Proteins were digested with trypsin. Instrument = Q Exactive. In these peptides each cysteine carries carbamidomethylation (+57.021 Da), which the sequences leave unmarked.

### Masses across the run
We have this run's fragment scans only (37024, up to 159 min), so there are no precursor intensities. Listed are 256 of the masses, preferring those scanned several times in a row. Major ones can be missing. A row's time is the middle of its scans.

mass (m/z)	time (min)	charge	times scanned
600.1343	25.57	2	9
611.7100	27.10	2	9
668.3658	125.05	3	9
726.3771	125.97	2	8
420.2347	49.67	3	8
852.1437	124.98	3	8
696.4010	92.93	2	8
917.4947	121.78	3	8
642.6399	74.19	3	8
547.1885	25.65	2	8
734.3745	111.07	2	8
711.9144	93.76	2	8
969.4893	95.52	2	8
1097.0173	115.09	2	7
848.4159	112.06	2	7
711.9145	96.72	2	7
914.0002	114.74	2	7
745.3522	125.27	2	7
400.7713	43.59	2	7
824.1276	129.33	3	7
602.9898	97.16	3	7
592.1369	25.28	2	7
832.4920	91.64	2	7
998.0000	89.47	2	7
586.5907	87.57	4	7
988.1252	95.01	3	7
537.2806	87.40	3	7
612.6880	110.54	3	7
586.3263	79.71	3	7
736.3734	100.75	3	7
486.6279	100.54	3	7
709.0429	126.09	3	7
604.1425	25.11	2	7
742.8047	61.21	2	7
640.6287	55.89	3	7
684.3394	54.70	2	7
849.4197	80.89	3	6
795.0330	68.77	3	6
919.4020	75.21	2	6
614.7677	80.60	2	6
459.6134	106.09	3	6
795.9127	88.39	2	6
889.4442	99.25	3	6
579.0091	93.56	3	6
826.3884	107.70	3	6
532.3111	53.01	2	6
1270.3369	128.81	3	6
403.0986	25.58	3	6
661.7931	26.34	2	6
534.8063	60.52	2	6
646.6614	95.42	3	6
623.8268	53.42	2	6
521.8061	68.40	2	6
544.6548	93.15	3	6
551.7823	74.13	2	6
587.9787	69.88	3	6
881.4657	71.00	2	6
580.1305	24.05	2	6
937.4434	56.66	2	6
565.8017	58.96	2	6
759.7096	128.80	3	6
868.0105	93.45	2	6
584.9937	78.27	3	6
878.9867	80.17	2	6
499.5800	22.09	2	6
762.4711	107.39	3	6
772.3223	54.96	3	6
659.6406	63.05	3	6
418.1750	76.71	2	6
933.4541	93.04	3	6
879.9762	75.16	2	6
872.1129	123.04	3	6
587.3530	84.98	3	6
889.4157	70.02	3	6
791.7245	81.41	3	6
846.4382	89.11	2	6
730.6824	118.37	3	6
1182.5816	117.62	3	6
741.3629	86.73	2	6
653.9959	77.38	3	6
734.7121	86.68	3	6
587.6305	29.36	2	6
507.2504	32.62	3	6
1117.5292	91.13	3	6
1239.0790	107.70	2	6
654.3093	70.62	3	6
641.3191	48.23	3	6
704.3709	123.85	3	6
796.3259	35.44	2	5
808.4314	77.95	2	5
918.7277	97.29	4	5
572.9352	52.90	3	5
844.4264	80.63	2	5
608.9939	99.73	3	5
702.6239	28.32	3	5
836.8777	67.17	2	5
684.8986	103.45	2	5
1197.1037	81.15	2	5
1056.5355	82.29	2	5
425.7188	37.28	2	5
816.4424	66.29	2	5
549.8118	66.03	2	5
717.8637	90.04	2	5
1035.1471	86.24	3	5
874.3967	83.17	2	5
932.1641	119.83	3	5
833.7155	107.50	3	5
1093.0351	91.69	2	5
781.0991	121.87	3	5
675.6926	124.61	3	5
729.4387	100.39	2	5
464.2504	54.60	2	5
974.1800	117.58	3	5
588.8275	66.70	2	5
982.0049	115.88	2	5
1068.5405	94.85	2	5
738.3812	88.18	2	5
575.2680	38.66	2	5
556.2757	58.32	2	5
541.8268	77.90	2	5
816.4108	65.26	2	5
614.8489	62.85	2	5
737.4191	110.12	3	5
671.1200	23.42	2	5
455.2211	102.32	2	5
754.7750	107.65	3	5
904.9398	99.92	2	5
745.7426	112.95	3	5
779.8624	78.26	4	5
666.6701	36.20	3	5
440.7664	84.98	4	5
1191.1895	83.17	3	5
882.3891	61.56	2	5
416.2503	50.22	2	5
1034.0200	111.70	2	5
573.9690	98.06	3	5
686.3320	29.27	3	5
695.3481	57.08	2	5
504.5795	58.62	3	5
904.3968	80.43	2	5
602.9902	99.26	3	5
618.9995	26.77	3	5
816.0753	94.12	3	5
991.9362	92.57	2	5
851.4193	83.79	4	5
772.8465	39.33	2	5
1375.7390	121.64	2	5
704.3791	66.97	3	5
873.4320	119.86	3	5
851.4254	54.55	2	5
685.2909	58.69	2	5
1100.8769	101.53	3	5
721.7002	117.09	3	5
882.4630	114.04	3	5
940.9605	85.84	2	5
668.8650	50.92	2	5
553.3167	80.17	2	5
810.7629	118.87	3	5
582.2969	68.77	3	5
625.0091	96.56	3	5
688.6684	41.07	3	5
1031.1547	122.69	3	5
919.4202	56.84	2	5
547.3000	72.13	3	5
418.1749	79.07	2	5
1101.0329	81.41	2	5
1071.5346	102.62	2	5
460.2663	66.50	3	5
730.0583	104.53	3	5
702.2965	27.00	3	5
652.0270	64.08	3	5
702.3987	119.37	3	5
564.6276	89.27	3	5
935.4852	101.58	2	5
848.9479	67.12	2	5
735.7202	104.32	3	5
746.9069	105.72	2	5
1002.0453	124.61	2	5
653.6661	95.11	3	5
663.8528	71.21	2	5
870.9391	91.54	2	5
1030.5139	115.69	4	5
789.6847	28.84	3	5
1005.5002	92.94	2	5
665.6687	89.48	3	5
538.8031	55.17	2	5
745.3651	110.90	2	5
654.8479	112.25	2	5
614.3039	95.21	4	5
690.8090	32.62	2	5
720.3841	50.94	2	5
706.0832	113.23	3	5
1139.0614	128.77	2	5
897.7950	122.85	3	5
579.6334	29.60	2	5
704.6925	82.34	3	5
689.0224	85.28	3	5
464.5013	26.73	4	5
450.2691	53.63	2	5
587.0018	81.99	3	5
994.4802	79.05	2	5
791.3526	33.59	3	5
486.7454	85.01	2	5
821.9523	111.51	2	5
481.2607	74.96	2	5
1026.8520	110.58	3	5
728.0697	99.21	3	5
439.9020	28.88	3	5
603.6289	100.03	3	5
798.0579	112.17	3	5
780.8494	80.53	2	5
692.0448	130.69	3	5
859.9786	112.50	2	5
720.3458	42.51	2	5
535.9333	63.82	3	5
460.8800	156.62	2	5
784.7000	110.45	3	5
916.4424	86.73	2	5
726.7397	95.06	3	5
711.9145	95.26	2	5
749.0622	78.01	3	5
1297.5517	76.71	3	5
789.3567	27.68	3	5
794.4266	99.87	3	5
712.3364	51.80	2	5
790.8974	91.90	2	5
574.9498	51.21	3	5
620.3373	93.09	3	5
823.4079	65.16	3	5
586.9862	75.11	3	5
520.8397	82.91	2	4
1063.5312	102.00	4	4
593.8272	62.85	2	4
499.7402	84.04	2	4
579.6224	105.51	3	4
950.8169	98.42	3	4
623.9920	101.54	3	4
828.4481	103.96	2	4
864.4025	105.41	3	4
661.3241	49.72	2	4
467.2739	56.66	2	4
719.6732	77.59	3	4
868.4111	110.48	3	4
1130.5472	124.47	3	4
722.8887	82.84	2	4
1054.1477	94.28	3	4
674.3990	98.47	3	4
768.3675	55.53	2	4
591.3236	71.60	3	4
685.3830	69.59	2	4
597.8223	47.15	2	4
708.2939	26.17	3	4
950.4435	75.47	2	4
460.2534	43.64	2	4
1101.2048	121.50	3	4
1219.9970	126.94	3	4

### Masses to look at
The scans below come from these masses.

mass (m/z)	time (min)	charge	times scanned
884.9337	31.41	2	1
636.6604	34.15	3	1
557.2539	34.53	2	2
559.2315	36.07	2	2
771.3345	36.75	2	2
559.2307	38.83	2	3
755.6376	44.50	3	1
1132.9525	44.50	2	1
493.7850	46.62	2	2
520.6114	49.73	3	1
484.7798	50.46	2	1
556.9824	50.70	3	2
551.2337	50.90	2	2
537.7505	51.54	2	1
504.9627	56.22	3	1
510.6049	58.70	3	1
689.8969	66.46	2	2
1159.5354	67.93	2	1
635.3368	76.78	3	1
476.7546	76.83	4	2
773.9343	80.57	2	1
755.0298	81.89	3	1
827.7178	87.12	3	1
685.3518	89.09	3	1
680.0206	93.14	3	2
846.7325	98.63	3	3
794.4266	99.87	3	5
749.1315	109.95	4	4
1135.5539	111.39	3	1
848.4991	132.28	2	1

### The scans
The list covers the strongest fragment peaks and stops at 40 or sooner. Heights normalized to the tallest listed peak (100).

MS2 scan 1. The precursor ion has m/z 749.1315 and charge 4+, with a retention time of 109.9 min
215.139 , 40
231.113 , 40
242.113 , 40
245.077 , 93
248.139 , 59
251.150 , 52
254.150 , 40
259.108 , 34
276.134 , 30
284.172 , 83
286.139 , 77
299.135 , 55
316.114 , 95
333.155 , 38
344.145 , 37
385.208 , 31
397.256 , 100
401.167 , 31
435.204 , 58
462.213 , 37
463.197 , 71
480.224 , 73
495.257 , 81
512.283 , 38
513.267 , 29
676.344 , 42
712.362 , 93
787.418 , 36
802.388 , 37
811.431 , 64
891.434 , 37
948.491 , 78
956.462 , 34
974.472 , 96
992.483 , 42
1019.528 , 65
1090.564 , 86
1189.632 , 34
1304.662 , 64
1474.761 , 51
Assignments:
  284.172 y2
  397.256 y3
  512.283 y4
  712.362 y6
  811.431 y7
  948.491 y8
  1019.528 y9
  1090.564 y10
  1189.632 y11
  1304.662 y12
  1474.761 y14
  787.418 y15++
  276.134 b2
  333.155 b3
  480.224 b4
  676.344 b6
  891.434 b9
  992.483 b10
  495.257 y4-NH3
  259.108 b2-NH3
  462.213 b4-H2O
  463.197 b4-NH3
  802.388 b8-H2O
  974.472 b10-H2O
  248.139 a2
  215.139 int TL
  245.077 int DE
  251.150 int LH
  254.150 int PVG
  286.139 int EVG
  316.114 int ADE
  344.145 int DEV
  385.208 int VGID
  401.167 int DEVG
  513.267 int PVGSAT
Interpretation: QFGFPVGSATLADEVGIDVAAHVAEDLHK (confident)

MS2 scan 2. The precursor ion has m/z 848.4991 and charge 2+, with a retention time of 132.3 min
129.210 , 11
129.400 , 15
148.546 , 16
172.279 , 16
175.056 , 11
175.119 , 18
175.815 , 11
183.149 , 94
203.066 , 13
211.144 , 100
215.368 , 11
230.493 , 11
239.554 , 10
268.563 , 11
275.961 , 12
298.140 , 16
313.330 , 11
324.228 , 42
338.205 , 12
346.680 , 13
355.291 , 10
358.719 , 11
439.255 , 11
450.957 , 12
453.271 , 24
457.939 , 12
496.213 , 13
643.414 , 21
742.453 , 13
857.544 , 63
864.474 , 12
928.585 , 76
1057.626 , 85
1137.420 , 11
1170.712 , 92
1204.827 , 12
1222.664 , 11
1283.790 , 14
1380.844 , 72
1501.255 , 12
Assignments:
  175.119 y1
  643.414 y5
  857.544 y7
  928.585 y8
  1057.626 y9
  1170.712 y10
  1283.790 y11
  1380.844 y12
  203.066 b2
  298.140 b3-H2O
  183.149 int LP-CO
  211.144 int LP
  324.228 int LPL
  453.271 int PLLE
Interpretation: DSLPLLEATILEILR (confident)

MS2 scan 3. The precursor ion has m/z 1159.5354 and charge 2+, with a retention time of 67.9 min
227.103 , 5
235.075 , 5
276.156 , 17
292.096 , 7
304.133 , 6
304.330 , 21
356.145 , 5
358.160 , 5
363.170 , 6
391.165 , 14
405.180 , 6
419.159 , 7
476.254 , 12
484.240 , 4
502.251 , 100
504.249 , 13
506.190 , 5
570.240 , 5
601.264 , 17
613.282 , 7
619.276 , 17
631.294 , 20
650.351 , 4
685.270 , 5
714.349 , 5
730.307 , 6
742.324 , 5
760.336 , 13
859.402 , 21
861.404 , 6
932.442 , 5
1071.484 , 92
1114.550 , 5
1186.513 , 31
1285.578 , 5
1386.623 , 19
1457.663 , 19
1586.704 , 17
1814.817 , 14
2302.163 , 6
Assignments:
  276.156 y2
  502.251 y4
  631.294 y5
  760.336 y6
  859.402 y7
  1071.484 y9
  1186.513 y10
  1285.578 y11
  1386.623 y12
  1457.663 y13
  1586.704 y14
  1814.817 y16
  405.180 b4
  504.249 b5
  619.276 b6
  861.404 b8
  932.442 b9
  484.240 y4-H2O
  613.282 y5-H2O
  742.324 y6-H2O
  601.264 b6-H2O
  714.349 b7-H2O
  1114.550 b11-H2O
  476.254 a5
  227.103 int EP
  235.075 int SM[Oxidation]
  292.096 int SM[Oxidation]G
  304.133 int M[Oxidation]GV
  356.145 int EEP
  358.160 int DLE
  391.165 int SM[Oxidation]GV
  419.159 int M[Oxidation]GVD
  570.240 int PDVEE
Interpretation: LSM[Oxidation]GVDLEATVDPDVEEPEEK (confident)

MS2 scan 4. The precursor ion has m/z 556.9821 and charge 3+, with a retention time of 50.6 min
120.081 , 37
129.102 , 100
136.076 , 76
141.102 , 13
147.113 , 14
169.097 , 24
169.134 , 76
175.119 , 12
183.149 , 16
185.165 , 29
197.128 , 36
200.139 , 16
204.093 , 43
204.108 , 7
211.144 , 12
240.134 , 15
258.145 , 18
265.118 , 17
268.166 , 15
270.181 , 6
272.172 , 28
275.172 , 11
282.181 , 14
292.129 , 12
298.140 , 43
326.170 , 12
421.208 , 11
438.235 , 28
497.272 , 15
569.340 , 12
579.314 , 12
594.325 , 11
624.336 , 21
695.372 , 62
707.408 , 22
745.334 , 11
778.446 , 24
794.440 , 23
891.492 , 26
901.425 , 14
Assignments:
  147.113 y1
  275.172 y2
  438.235 y3
  624.336 y5
  695.372 y6
  794.440 y7
  891.492 y8
  200.139 b2
  497.272 b5
  594.325 b6
  707.408 b7
  778.446 b8
  129.102 y1-H2O
  258.145 y2-NH3
  421.208 y3-NH3
  240.134 b5-H2O++
  268.166 int APV
  282.181 int PIA
  298.140 int PAE
  579.314 int PAEPIA
  136.076 Imm-Y
Interpretation: AKPAEPIAPVASVYQK (confident)

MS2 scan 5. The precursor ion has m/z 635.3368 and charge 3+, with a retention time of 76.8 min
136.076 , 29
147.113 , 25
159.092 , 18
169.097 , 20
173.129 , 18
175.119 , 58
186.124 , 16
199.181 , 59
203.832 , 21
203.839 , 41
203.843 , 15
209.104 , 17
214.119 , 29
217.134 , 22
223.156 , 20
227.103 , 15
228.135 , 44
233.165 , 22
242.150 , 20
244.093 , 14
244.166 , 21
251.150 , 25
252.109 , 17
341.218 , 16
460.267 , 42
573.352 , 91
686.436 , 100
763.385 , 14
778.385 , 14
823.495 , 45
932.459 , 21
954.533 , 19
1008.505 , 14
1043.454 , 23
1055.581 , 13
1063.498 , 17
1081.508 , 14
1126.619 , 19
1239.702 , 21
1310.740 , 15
Assignments:
  175.119 y1
  460.267 y3
  573.352 y4
  686.436 y5
  823.495 y6
  954.533 y7
  1055.581 y8
  1126.619 y9
  1239.702 y10
  1310.740 y11
  214.119 b2
  778.385 b7
  1081.508 b10
  932.459 b9-H2O
  1063.498 b10-H2O
  186.124 a2
  209.104 int HA
  223.156 int HL-CO
  244.093 int NE
  251.150 int HL
  252.109 int NH
  159.092 Imm-W
Interpretation: VNENHALATMHLLWVR (confident)

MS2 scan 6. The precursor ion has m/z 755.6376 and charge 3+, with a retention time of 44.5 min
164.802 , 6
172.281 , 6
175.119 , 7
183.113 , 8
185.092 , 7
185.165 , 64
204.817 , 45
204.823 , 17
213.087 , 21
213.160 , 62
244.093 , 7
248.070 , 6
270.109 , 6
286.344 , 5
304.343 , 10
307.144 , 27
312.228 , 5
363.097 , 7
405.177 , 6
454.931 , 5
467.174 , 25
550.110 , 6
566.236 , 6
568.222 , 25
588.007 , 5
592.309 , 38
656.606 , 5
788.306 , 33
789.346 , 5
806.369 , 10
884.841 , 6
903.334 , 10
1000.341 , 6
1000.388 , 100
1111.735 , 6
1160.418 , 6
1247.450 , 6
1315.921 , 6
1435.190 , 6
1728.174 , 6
Assignments:
  307.144 y2
  467.174 y3
  568.222 y4
  788.306 y6
  903.334 y7
  1000.388 y8
  1160.418 y9
  1247.450 y10
  213.160 b2
  312.228 b3
  789.346 b7
  185.165 a2
  185.092 int PD-CO
  213.087 int PD
  244.093 int DQ
  248.070 int CS
  270.109 int PDG
  363.097 int CSD
Interpretation: VIVCSDDQTSCPDGYTCCK (confident)

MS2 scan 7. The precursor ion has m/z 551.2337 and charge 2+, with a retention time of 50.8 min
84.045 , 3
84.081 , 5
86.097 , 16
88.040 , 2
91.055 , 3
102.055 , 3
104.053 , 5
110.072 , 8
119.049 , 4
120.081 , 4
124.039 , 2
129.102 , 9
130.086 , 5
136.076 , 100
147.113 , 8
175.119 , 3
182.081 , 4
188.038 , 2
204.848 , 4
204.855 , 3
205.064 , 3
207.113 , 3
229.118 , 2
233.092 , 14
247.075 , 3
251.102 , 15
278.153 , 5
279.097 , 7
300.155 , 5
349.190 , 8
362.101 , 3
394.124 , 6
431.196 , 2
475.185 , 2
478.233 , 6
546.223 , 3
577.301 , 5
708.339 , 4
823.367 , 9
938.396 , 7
Assignments:
  147.113 y1
  278.153 y2
  349.190 y3
  478.233 y4
  577.301 y5
  708.339 y6
  823.367 y7
  938.396 y8
  279.097 b2
  394.124 b3
  129.102 y1-H2O
  130.086 y1-NH3
  251.102 a2
  229.118 int VE
  247.075 int DM
  300.155 int VEA
  362.101 int DDM
  431.196 int MVEA
  475.185 int DMVE
  84.045 Imm-E-H2O
  84.081 Imm-K-NH3
  88.040 Imm-D
  102.055 Imm-E
  104.053 Imm-M
  136.076 Imm-Y
Interpretation: YDDMVEAMK (confident)

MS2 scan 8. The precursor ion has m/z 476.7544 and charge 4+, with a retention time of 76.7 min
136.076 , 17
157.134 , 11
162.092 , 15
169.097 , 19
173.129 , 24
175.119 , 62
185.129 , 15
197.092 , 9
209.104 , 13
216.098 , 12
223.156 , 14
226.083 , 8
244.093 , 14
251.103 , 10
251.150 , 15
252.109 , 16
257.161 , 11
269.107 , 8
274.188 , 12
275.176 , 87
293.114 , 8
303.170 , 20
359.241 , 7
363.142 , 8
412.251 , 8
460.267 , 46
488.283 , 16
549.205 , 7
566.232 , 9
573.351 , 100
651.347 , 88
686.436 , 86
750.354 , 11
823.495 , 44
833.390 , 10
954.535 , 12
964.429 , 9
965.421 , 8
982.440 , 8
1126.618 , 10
Same neutral mass as scan 5, at another charge and at about the same time. The peaks in common include that scan's y1, y3, y4, y5, y6, y7 and y9.
Assignments:
  175.119 y1
  274.188 y2
  460.267 y3
  573.351 y4
  686.436 y5
  823.495 y6
  412.251 y6++
  954.535 y7
  1126.618 y9
  257.161 y2-NH3
  197.092 b2-NH3
  157.134 int AL-CO
  185.129 int AL
  209.104 int HA
  216.098 int NE-CO
  223.156 int HL-CO
  226.083 int NE-H2O
  244.093 int NE
  251.150 int HL
  252.109 int NH
  269.107 int MH
Interpretation: VNENHALATMHLLWVR (confident)

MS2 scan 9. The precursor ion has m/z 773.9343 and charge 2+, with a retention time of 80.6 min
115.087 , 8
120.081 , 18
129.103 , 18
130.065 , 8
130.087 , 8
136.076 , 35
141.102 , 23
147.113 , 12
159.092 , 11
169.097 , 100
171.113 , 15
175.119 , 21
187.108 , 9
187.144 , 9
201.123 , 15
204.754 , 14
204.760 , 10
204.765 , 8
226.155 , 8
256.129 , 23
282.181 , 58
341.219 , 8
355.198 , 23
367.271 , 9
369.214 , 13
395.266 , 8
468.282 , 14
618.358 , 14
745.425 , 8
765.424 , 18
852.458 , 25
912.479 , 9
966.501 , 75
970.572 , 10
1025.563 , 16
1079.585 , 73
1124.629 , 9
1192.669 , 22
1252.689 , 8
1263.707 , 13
Assignments:
  175.119 y1
  618.358 y6
  765.424 y7
  852.458 y8
  966.501 y9
  1079.585 y10
  1192.669 y11
  1263.707 y12
  187.108 b2
  355.198 b4
  468.282 b5
  169.097 b2-H2O
  912.479 b9-NH3
  256.129 int SPA
  282.181 int PAI
  341.219 int IIN
  369.214 int SPAI
  395.266 int PAII
  120.081 Imm-F
Interpretation: VSPAIINSFSTAALR (confident)

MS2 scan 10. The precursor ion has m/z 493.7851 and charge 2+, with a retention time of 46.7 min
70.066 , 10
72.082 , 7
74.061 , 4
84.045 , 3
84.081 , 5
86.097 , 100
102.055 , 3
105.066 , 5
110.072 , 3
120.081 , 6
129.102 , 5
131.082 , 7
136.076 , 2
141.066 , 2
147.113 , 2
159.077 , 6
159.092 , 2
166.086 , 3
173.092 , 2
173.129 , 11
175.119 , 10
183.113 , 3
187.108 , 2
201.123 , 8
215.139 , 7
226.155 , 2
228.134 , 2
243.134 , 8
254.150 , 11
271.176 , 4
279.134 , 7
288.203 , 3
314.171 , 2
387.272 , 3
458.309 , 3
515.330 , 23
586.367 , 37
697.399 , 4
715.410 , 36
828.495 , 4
Assignments:
  175.119 y1
  288.203 y2
  387.272 y3
  458.309 y4
  515.330 y5
  586.367 y6
  715.410 y7
  828.495 y8
  159.077 b2
  271.176 y2-NH3
  697.399 y7-H2O
  141.066 b2-H2O
  254.150 b3-H2O
  131.082 a2
  173.129 int SI-CO
  183.113 int SI-H2O
  201.123 int SI
  215.139 int IE-CO
  228.134 int GAV
  243.134 int IE
  314.171 int IEA
  72.082 Imm-V
  84.045 Imm-E-H2O
  86.097 Imm-L/I
  102.055 Imm-E
Interpretation: ASIEAGAVIR (confident)

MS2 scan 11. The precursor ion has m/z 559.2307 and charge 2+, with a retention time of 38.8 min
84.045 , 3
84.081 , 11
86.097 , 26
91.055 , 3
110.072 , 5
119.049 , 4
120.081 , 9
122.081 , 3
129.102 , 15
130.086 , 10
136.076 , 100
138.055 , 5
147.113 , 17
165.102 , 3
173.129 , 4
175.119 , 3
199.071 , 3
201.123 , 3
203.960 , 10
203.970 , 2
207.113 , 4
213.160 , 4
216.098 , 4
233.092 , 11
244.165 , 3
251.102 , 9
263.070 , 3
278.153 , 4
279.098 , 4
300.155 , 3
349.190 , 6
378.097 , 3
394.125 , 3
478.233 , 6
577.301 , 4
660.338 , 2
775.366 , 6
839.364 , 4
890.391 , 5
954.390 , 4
Relative to scan 7, this peptide measures about 15.99 Da heavier. The peaks in common include scan 7's b2, b3, y1, y2, y3, y4 and y5. Shifted by that mass: scan 7's y7 to 839.364, y8 to 954.390.
Assignments:
  147.113 y1
  278.153 y2
  349.190 y3
  478.233 y4
  577.301 y5
  839.364 y7
  954.390 y8
  279.098 b2
  394.125 b3
  129.102 y1-H2O
  130.086 y1-NH3
  660.338 y6-CH4SO
  775.366 y7-CH4SO
  890.391 y8-CH4SO
  251.102 a2
  263.070 int DM[Oxidation]
  300.155 int VEA
  378.097 int DDM[Oxidation]
  84.045 Imm-E-H2O
  84.081 Imm-K-NH3
  136.076 Imm-Y
Interpretation: YDDM[Oxidation]VEAMK (confident)

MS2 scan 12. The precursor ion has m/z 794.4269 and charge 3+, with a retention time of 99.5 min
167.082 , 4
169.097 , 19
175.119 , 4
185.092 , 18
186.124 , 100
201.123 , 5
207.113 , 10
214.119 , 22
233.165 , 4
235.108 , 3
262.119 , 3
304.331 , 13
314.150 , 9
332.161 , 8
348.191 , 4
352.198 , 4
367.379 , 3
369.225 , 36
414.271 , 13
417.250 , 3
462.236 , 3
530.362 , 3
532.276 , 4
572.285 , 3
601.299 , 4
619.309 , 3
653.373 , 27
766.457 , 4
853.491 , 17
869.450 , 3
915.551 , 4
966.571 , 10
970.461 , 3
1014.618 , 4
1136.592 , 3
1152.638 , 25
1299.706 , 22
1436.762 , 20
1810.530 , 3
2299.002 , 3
Assignments:
  175.119 y1
  369.225 y3
  653.373 y6
  766.457 y7
  853.491 y8
  966.571 y9
  1152.638 y11
  1299.706 y12
  1436.762 y13
  214.119 b2
  352.198 y3-NH3
  186.124 a2
  167.082 int PS-H2O
  185.092 int PS
  201.123 int LS
  207.113 int SF-CO
  235.108 int SF
  314.150 int PSF-H2O
  332.161 int PSF
  348.191 int SFL
  532.276 int PSFLS
  619.309 int PSFLSS
Interpretation: NVPSFLSSIHFGEISLGQVPPR (probable)

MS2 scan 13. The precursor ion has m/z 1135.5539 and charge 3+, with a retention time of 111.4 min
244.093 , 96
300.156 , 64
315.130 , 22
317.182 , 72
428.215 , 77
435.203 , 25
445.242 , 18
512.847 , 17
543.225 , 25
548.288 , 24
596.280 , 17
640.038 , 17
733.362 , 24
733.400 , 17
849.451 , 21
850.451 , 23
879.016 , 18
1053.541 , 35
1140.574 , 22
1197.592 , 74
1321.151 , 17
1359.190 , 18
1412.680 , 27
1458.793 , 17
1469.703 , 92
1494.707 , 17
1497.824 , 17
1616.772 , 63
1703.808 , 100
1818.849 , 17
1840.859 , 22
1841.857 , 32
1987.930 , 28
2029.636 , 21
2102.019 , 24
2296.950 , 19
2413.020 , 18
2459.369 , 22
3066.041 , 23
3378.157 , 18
Assignments:
  435.203 y3
  548.288 y4
  849.451 y7
  1053.541 y9
  1140.574 y10
  1197.592 y11
  1412.680 y14
  1469.703 y15
  1616.772 y16
  1703.808 y17
  1840.859 y18
  1987.930 y19
  300.156 b3
  428.215 b4
  1321.151 y25-H2O++
  244.093 int DQ
  315.130 int ADQ
  1841.857 y18 13C
Interpretation: LADQCTGLQGFLIFHSFGGGTGSGFTSLLMER (probable)

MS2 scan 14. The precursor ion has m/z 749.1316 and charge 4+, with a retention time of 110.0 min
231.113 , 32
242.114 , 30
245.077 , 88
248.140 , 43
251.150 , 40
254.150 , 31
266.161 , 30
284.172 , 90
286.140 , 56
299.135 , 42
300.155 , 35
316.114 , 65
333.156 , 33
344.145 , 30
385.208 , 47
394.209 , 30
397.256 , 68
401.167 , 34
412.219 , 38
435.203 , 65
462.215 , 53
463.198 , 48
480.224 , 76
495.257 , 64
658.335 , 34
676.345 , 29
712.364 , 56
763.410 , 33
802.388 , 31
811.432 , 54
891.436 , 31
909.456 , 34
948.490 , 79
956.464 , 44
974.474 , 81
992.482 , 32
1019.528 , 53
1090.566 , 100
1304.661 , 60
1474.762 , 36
The same precursor as scan 1 and at about the same time. Recurring here: that scan's y3, y6, y7, y8, y9, y10, y12 and y14.
Assignments:
  284.172 y2
  397.256 y3
  712.364 y6
  811.432 y7
  948.490 y8
  1019.528 y9
  1090.566 y10
  1304.661 y12
  1474.762 y14
  909.456 y17++
  333.156 b3
  480.224 b4
  676.345 b6
  891.436 b9
  992.482 b10
  266.161 y2-H2O
  495.257 y4-NH3
  462.215 b4-H2O
  463.198 b4-NH3
  658.335 b6-H2O
  802.388 b8-H2O
  974.474 b10-H2O
  248.140 a2
  245.077 int DE
  251.150 int LH
  254.150 int PVG
  286.140 int EVG
  300.155 int LAD
  316.114 int ADE
  344.145 int DEV
  385.208 int VGID
  401.167 int DEVG
  412.219 int PVGSA
Interpretation: QFGFPVGSATLADEVGIDVAAHVAEDLHK (confident)

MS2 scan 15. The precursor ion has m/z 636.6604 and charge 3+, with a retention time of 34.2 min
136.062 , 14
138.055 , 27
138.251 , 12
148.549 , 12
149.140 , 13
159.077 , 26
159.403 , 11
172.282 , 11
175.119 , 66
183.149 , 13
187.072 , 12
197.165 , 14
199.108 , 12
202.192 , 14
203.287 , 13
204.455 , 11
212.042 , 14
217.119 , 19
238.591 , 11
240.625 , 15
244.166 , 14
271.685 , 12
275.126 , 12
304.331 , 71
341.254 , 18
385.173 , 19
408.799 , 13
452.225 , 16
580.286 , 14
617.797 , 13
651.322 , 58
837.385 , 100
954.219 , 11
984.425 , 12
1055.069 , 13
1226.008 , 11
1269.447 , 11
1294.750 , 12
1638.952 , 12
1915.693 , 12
Assignments:
  175.119 y1
  452.225 y3
  580.286 y4
  651.322 y5
  837.385 y7
  984.425 y8
  341.254 b3
  385.173 int PTAD
Interpretation: KLVKPTADAM[Oxidation]GEAQNYR (probable)

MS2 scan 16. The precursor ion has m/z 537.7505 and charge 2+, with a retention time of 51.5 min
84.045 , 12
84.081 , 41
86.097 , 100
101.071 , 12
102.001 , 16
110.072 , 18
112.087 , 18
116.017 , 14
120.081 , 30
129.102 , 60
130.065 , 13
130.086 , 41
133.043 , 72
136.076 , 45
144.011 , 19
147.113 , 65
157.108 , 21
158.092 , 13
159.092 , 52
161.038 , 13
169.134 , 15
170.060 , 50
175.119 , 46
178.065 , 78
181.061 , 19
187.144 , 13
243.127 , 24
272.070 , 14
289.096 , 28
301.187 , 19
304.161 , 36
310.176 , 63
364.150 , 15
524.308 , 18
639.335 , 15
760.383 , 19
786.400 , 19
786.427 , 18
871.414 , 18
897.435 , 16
Assignments:
  147.113 y1
  310.176 y2
  524.308 y4
  639.335 y5
  786.400 y6
  289.096 b2
  129.102 y1-H2O
  130.086 y1-NH3
  897.435 y7-NH3
  272.070 b2-NH3
  133.043 a1
  364.150 int FDT
  84.045 Imm-Q-NH3
  84.081 Imm-K-NH3
  86.097 Imm-L/I
  101.071 Imm-Q
  120.081 Imm-F
  136.076 Imm-Y
Interpretation: CQFDTIYK (confident)

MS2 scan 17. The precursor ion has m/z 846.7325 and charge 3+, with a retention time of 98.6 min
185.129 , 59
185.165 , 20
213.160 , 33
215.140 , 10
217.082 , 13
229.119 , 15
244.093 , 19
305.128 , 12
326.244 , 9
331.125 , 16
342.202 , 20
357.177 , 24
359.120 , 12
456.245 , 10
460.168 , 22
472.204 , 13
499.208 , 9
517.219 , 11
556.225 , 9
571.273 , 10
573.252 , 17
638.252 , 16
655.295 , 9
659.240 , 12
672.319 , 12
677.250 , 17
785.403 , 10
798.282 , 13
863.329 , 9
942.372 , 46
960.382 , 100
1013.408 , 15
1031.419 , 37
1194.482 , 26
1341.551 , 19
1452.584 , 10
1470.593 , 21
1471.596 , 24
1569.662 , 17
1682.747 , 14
Assignments:
  517.219 y4
  677.250 y5
  863.329 y6
  960.382 y7
  1031.419 y8
  1194.482 y9
  1341.551 y10
  1470.593 y11
  1569.662 y12
  1682.747 y13
  185.129 b2
  499.208 y4-H2O
  1452.584 y11-H2O
  185.165 int LV-CO
  213.160 int LV
  215.140 int IT
  217.082 int TD
  229.119 int VE
  244.093 int NE
  326.244 int LVL
  331.125 int TDN
  342.202 int ELV
  357.177 int NEL
  359.120 int DNE
  456.245 int NELV
  460.168 int TDNE
  472.204 int DNEL
  1471.596 y11 13C
Interpretation: AITDNELVLVEFYAPWCGH[Oxidation]CK (likely)

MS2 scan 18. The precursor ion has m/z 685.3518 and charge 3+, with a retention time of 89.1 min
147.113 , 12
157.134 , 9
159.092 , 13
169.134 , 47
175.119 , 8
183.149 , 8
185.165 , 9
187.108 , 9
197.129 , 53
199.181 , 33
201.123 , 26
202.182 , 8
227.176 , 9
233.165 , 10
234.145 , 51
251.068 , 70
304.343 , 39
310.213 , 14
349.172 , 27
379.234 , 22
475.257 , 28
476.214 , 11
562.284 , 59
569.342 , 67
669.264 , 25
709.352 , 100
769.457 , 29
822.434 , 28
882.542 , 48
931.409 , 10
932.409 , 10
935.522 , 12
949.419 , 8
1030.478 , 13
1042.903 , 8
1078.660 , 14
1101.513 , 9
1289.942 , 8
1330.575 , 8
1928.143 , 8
Assignments:
  147.113 y1
  234.145 y2
  349.172 y3
  562.284 y6
  709.352 y7
  822.434 y8
  935.522 y9
  949.419 b9
  931.409 b9-H2O
  1030.478 b10-H2O
  1101.513 b11-H2O
  932.409 b9-H2O 13C
Interpretation: EGAM[Oxidation]SRPFGVALLFGGVDSK (probable)

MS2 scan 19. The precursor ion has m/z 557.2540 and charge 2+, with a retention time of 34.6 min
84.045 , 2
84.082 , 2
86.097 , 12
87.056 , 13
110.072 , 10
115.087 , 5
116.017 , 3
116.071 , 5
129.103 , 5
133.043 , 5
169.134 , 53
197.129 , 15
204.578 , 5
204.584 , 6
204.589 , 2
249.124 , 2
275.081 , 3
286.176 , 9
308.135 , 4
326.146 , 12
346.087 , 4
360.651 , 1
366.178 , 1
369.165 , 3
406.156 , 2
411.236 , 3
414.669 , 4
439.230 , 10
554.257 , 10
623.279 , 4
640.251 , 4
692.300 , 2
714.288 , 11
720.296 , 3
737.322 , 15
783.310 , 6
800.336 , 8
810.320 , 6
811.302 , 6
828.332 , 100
Assignments:
  286.176 y3
  326.146 b3
  439.230 b4
  554.257 b5
  714.288 b6
  828.332 b7
  414.669 b7++
  308.135 b3-H2O
  810.320 b7-H2O
  811.302 b7-NH3
  406.156 b7-NH3++
  411.236 a4
  800.336 a7
  169.134 int PV-CO
  197.129 int PV
  275.081 int CN
  366.178 int HID
  86.097 Imm-L/I
  87.056 Imm-N
  110.072 Imm-H
  133.043 Imm-C(cam)
Interpretation: TSHIDCNPVA (confident)

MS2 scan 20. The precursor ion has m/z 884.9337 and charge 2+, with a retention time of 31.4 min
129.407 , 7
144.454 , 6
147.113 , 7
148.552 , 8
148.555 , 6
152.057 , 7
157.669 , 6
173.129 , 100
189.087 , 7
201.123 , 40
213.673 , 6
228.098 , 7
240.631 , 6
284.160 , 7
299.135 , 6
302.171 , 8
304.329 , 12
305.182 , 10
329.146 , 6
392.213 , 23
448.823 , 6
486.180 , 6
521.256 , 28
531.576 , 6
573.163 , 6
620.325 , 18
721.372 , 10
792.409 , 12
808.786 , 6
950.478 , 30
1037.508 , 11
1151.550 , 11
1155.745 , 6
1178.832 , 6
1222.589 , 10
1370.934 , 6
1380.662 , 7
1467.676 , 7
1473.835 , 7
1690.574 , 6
Assignments:
  147.113 y1
  305.182 y3
  392.213 y4
  521.256 y5
  620.325 y6
  721.372 y7
  792.409 y8
  950.478 y10
  1037.508 y11
  1151.550 y12
  1222.589 y13
  1380.662 y15
  201.123 b2
  302.171 b3
  284.160 b3-H2O
  173.129 a2
  189.087 int TS
Interpretation: TVTSGTANSGTATVESGTK (confident)

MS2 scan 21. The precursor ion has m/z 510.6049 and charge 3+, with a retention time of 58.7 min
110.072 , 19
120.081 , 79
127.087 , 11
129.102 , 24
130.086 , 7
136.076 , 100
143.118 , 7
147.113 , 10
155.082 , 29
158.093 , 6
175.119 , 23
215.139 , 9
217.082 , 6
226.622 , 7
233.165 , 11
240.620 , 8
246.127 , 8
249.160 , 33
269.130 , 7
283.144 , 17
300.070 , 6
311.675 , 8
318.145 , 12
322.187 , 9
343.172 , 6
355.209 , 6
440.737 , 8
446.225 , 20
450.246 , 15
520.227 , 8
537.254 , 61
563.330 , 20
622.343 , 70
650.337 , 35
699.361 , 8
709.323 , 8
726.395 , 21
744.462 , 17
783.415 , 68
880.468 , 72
Assignments:
  175.119 y1
  322.187 y2
  450.246 y3
  563.330 y4
  726.395 y5
  783.415 y6
  880.468 y7
  440.737 y7++
  343.172 b3
  240.620 b4++
  537.254 b5
  269.130 b5++
  650.337 b6
  158.093 y1-NH3
  520.227 b5-NH3
  622.343 a6
  127.087 int PG-CO
  155.082 int PG
  318.145 int PGY
  110.072 Imm-H
  120.081 Imm-F
  136.076 Imm-Y
Interpretation: ARDHGIPGYLQFR (confident)

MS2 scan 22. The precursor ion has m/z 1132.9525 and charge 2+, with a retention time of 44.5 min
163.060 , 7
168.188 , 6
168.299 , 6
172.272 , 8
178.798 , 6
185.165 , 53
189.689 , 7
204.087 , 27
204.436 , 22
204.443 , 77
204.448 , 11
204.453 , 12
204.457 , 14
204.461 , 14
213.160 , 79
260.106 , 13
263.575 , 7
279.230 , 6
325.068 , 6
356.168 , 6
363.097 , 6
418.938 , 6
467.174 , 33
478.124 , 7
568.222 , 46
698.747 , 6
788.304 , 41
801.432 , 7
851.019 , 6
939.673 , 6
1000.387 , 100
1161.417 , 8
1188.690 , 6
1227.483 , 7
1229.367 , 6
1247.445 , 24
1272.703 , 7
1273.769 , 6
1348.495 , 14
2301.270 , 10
The same neutral mass as scan 6, in a different charge state and at about the same time. Recurring here: that scan's b2, y3, y4, y6, y8 and y10.
Assignments:
  467.174 y3
  568.222 y4
  788.304 y6
  1000.387 y8
  1247.445 y10
  1348.495 y11
  213.160 b2
  185.165 a2
  260.106 int VC
  363.097 int CSD
  478.124 int CSDD
Interpretation: VIVCSDDQTSCPDGYTCCK (probable)

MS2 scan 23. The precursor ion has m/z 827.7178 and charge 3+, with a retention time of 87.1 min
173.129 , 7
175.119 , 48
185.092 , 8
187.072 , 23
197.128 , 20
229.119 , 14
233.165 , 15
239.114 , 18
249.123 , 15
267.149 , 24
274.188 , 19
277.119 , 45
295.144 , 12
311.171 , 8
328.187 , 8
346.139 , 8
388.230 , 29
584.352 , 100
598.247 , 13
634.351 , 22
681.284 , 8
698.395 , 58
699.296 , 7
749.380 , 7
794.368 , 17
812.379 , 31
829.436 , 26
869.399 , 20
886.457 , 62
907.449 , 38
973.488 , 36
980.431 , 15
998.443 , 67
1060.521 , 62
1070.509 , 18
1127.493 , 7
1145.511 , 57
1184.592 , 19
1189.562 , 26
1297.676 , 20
Assignments: nothing assigned
Interpretation: no reliable match

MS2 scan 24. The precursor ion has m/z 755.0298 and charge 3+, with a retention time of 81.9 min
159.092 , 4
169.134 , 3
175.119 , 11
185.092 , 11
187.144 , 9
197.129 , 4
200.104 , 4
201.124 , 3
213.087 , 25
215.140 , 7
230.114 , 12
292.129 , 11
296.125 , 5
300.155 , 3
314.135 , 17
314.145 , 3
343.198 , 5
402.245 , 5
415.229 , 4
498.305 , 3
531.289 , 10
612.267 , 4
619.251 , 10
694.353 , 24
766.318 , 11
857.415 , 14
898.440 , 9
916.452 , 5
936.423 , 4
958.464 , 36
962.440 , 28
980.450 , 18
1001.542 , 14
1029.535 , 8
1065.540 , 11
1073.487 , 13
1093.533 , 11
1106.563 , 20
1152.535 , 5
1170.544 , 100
Assignments:
  175.119 y1
  402.245 y3
  531.289 y4
  694.353 y5
  857.415 y6
  958.464 y7
  1073.487 y8
  1170.544 y9
  619.251 b5
  766.318 b6
  980.450 b8
  1093.533 b9
  1152.535 y9-H2O
  916.452 b8-CH4SO
  962.440 b8-H2O
  1029.535 b9-CH4SO
  1065.540 a9
  185.092 int PD-CO
  187.144 int LT-CO
  197.129 int LT-H2O
  213.087 int PD
  215.140 int LT
  296.125 int PDT-H2O
  314.135 int PDT
Interpretation: ERGM[Oxidation]EFLTIPDTYYENLR (confident)

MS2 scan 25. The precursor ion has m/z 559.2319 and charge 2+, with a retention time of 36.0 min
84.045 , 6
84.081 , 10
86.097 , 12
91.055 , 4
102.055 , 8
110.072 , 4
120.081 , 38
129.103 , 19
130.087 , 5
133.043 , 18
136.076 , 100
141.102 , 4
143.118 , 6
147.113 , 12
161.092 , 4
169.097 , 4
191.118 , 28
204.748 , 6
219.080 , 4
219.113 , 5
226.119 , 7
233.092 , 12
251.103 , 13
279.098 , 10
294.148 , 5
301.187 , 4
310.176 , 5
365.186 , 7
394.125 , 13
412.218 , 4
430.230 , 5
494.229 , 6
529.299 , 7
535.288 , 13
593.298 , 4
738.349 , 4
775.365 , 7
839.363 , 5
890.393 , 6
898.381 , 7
The same precursor as scan 11, but 3 min earlier. A modification may sit on another residue here, which would move the fragments between the two sites. Recurring here: scan 11's b2, b3, y1 and y7.
Assignments:
  147.113 y1
  294.148 y2
  365.186 y3
  494.229 y4
  593.298 y5
  839.363 y7
  279.098 b2
  394.125 b3
  129.103 y1-H2O
  130.087 y1-NH3
  301.187 y3-CH4SO
  430.230 y4-CH4SO
  529.299 y5-CH4SO
  775.365 y7-CH4SO
  890.393 y8-CH4SO
  251.103 a2
  219.080 int AM[Oxidation]
  84.045 Imm-E-H2O
  84.081 Imm-K-NH3
  102.055 Imm-E
  136.076 Imm-Y
Interpretation: YDDMVEAM[Oxidation]K (confident)

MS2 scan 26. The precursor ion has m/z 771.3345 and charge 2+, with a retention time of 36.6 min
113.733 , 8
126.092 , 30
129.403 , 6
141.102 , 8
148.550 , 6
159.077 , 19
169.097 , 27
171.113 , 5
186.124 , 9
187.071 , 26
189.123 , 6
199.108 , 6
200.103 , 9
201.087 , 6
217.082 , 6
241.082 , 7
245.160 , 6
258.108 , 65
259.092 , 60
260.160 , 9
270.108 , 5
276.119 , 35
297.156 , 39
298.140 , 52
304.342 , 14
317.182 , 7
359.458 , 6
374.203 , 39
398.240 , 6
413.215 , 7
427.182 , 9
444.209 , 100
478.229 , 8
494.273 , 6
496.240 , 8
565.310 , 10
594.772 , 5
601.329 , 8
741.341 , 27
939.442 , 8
Assignments:
  276.119 y2
  444.209 y4
  741.341 y7
  939.442 y9
  187.071 b2
  258.108 b3
  259.092 y2-NH3
  427.182 y4-NH3
  159.077 a2
  141.102 int PA-CO
  169.097 int PA
  171.113 int PT-CO
  199.108 int PT
  200.103 int AQ
  201.087 int EA
  217.082 int SE
  297.156 int PAQ
  298.140 int PAE
  496.240 int PTPAE
Interpretation: GEASEEPTPAEPAQE (probable)

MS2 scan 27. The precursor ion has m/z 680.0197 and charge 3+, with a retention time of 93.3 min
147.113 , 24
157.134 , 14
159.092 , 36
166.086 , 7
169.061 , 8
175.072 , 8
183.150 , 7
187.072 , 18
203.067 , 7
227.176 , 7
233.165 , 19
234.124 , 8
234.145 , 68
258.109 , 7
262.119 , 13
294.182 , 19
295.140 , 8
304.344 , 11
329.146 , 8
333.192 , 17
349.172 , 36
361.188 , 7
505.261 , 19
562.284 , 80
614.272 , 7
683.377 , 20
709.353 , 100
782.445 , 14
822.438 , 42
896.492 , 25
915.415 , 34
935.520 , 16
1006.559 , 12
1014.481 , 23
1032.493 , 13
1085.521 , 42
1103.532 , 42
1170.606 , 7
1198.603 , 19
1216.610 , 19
Against scan 18, this peptide measures about 16.00 Da lighter. Shared peaks include scan 18's y1, y2, y3, y6, y7, y8 and y9.
Assignments:
  147.113 y1
  234.145 y2
  349.172 y3
  505.261 y5
  562.284 y6
  709.353 y7
  822.438 y8
  935.520 y9
  1006.559 y10
  187.072 b2
  258.109 b3
  1032.493 b10
  1103.532 b11
  1216.610 b12
  166.086 y3-H2O++
  169.061 b2-H2O
  614.272 b6-H2O
  915.415 b9-H2O
  1014.481 b10-H2O
  1085.521 b11-H2O
  1198.603 b12-H2O
  175.072 int DS-CO
  203.067 int DS
  227.176 int LL
  262.119 int FGG
  329.146 int GGVD
  361.188 int FGGV
Interpretation: EGAMSRPFGVALLFGGVDSK (confident)

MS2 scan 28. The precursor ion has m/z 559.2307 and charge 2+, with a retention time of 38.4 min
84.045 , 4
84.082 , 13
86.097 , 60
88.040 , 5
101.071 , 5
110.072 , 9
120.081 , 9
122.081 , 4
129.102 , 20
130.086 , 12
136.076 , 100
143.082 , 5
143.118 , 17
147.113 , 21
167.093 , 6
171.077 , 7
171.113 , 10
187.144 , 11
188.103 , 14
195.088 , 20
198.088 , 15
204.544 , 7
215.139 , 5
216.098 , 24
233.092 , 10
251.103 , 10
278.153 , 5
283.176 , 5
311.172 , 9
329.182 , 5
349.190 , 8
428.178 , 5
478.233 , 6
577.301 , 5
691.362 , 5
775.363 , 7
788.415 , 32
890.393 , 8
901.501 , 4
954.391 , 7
The same precursor as scan 11 and at about the same time. Shared peaks include scan 11's y1, y2, y3, y4, y5 and y8.
Assignments:
  147.113 y1
  278.153 y2
  349.190 y3
  478.233 y4
  577.301 y5
  954.391 y8
  129.102 y1-H2O
  130.086 y1-NH3
  775.363 y7-CH4SO
  890.393 y8-CH4SO
  251.103 a2
  84.045 Imm-E-H2O
  84.082 Imm-K-NH3
  88.040 Imm-D
  136.076 Imm-Y
Interpretation: YDDM[Oxidation]VEAMK (confident)
Apparently also in the isolation window: NTLPSNETLK/2 at m/z 558.80, with b2 216.098, b3 329.182, y6 691.362, y7 788.415, y8 901.501

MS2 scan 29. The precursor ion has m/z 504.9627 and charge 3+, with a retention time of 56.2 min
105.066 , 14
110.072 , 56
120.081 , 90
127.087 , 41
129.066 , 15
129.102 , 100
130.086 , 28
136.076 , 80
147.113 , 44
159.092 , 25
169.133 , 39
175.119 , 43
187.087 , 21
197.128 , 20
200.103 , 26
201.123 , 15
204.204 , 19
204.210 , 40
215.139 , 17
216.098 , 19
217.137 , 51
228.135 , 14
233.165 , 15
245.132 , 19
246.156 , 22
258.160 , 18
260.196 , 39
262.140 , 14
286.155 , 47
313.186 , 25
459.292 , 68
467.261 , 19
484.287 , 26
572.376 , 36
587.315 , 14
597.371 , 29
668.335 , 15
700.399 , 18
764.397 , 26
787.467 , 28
Assignments:
  147.113 y1
  260.196 y2
  459.292 y4
  572.376 y5
  787.467 y7
  484.287 b4
  597.371 b5
  129.102 y1-H2O
  130.086 y1-NH3
  467.261 b4-NH3
  313.186 int QIA
Interpretation: KVQQLESQIAQLK (confident)

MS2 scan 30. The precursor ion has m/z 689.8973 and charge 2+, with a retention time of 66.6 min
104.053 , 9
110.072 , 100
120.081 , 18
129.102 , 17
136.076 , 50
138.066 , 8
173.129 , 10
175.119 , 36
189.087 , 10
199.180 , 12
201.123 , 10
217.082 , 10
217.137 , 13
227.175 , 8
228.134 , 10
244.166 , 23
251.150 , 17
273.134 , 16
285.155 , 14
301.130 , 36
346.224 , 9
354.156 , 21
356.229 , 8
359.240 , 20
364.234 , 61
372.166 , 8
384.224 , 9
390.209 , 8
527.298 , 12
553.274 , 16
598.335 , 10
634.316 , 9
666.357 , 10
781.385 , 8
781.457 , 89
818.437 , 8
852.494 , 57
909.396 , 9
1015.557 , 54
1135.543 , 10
Assignments:
  175.119 y1
  359.240 y3
  781.457 y7
  852.494 y8
  1015.557 y9
  227.175 b2
  364.234 b3
  527.298 b4
  598.335 b5
  346.224 b3-H2O
  199.180 a2
  251.150 int LH
  273.134 int HY-CO
  301.130 int HY
  372.166 int HYA
  110.072 Imm-H
  136.076 Imm-Y
Interpretation: ILHYAPPLDLAR (confident)

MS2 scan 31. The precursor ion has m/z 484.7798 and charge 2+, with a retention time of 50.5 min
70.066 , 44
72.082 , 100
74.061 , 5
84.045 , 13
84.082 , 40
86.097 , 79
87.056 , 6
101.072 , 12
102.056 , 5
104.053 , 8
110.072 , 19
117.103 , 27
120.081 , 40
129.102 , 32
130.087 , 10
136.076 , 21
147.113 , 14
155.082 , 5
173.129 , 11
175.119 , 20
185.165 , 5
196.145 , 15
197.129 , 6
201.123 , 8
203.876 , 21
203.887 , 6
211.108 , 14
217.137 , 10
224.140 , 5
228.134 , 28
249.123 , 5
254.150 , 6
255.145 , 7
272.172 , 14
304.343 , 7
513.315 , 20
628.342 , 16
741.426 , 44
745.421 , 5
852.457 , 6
Assignments:
  175.119 y1
  272.172 y2
  513.315 y4
  628.342 y5
  741.426 y6
  228.134 b2
  255.145 y2-NH3
  852.457 y7-NH3
  211.108 b2-NH3
  70.066 Imm-P
  72.082 Imm-V
  84.045 Imm-Q-NH3
  86.097 Imm-L/I
  101.072 Imm-Q
Interpretation: VQIDQLPR (probable)

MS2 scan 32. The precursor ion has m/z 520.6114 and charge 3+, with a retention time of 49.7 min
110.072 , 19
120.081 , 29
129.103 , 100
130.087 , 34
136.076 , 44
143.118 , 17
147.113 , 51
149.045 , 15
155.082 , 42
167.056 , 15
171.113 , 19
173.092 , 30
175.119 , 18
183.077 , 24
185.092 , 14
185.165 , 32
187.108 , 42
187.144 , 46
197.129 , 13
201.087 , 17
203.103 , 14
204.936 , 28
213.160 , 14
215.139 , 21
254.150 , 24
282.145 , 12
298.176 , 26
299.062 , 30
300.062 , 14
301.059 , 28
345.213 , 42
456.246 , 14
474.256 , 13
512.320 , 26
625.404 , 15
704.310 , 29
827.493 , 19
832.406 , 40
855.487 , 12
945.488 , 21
Assignments: nothing assigned
Interpretation: no confident match

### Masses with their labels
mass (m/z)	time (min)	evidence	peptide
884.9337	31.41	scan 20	TVTSGTANSGTATVESGTK
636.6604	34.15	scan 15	KLVKPTADAM[Oxidation]GEAQNYR
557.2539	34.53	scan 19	TSHIDCNPVA
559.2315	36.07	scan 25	YDDMVEAM[Oxidation]K
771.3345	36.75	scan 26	GEASEEPTPAEPAQE
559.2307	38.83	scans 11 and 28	YDDM[Oxidation]VEAMK
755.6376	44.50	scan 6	VIVCSDDQTSCPDGYTCCK
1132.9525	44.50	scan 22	VIVCSDDQTSCPDGYTCCK
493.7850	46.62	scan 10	ASIEAGAVIR
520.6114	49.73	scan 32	no label
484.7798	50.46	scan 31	VQIDQLPR
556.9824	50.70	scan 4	AKPAEPIAPVASVYQK
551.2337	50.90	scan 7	YDDMVEAMK
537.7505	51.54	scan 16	CQFDTIYK
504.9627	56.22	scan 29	KVQQLESQIAQLK
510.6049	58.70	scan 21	ARDHGIPGYLQFR
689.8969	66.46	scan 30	ILHYAPPLDLAR
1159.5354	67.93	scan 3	LSM[Oxidation]GVDLEATVDPDVEEPEEK
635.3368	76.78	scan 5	VNENHALATMHLLWVR
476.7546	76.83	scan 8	VNENHALATMHLLWVR
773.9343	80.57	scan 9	VSPAIINSFSTAALR
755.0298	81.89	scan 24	ERGM[Oxidation]EFLTIPDTYYENLR
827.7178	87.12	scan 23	no label
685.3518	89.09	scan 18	EGAM[Oxidation]SRPFGVALLFGGVDSK
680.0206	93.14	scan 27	EGAMSRPFGVALLFGGVDSK
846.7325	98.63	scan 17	AITDNELVLVEFYAPWCGH[Oxidation]CK (uncertain)
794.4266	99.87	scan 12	NVPSFLSSIHFGEISLGQVPPR
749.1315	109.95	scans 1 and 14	QFGFPVGSATLADEVGIDVAAHVAEDLHK
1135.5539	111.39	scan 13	LADQCTGLQGFLIFHSFGGGTGSGFTSLLMER
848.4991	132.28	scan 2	DSLPLLEATILEILR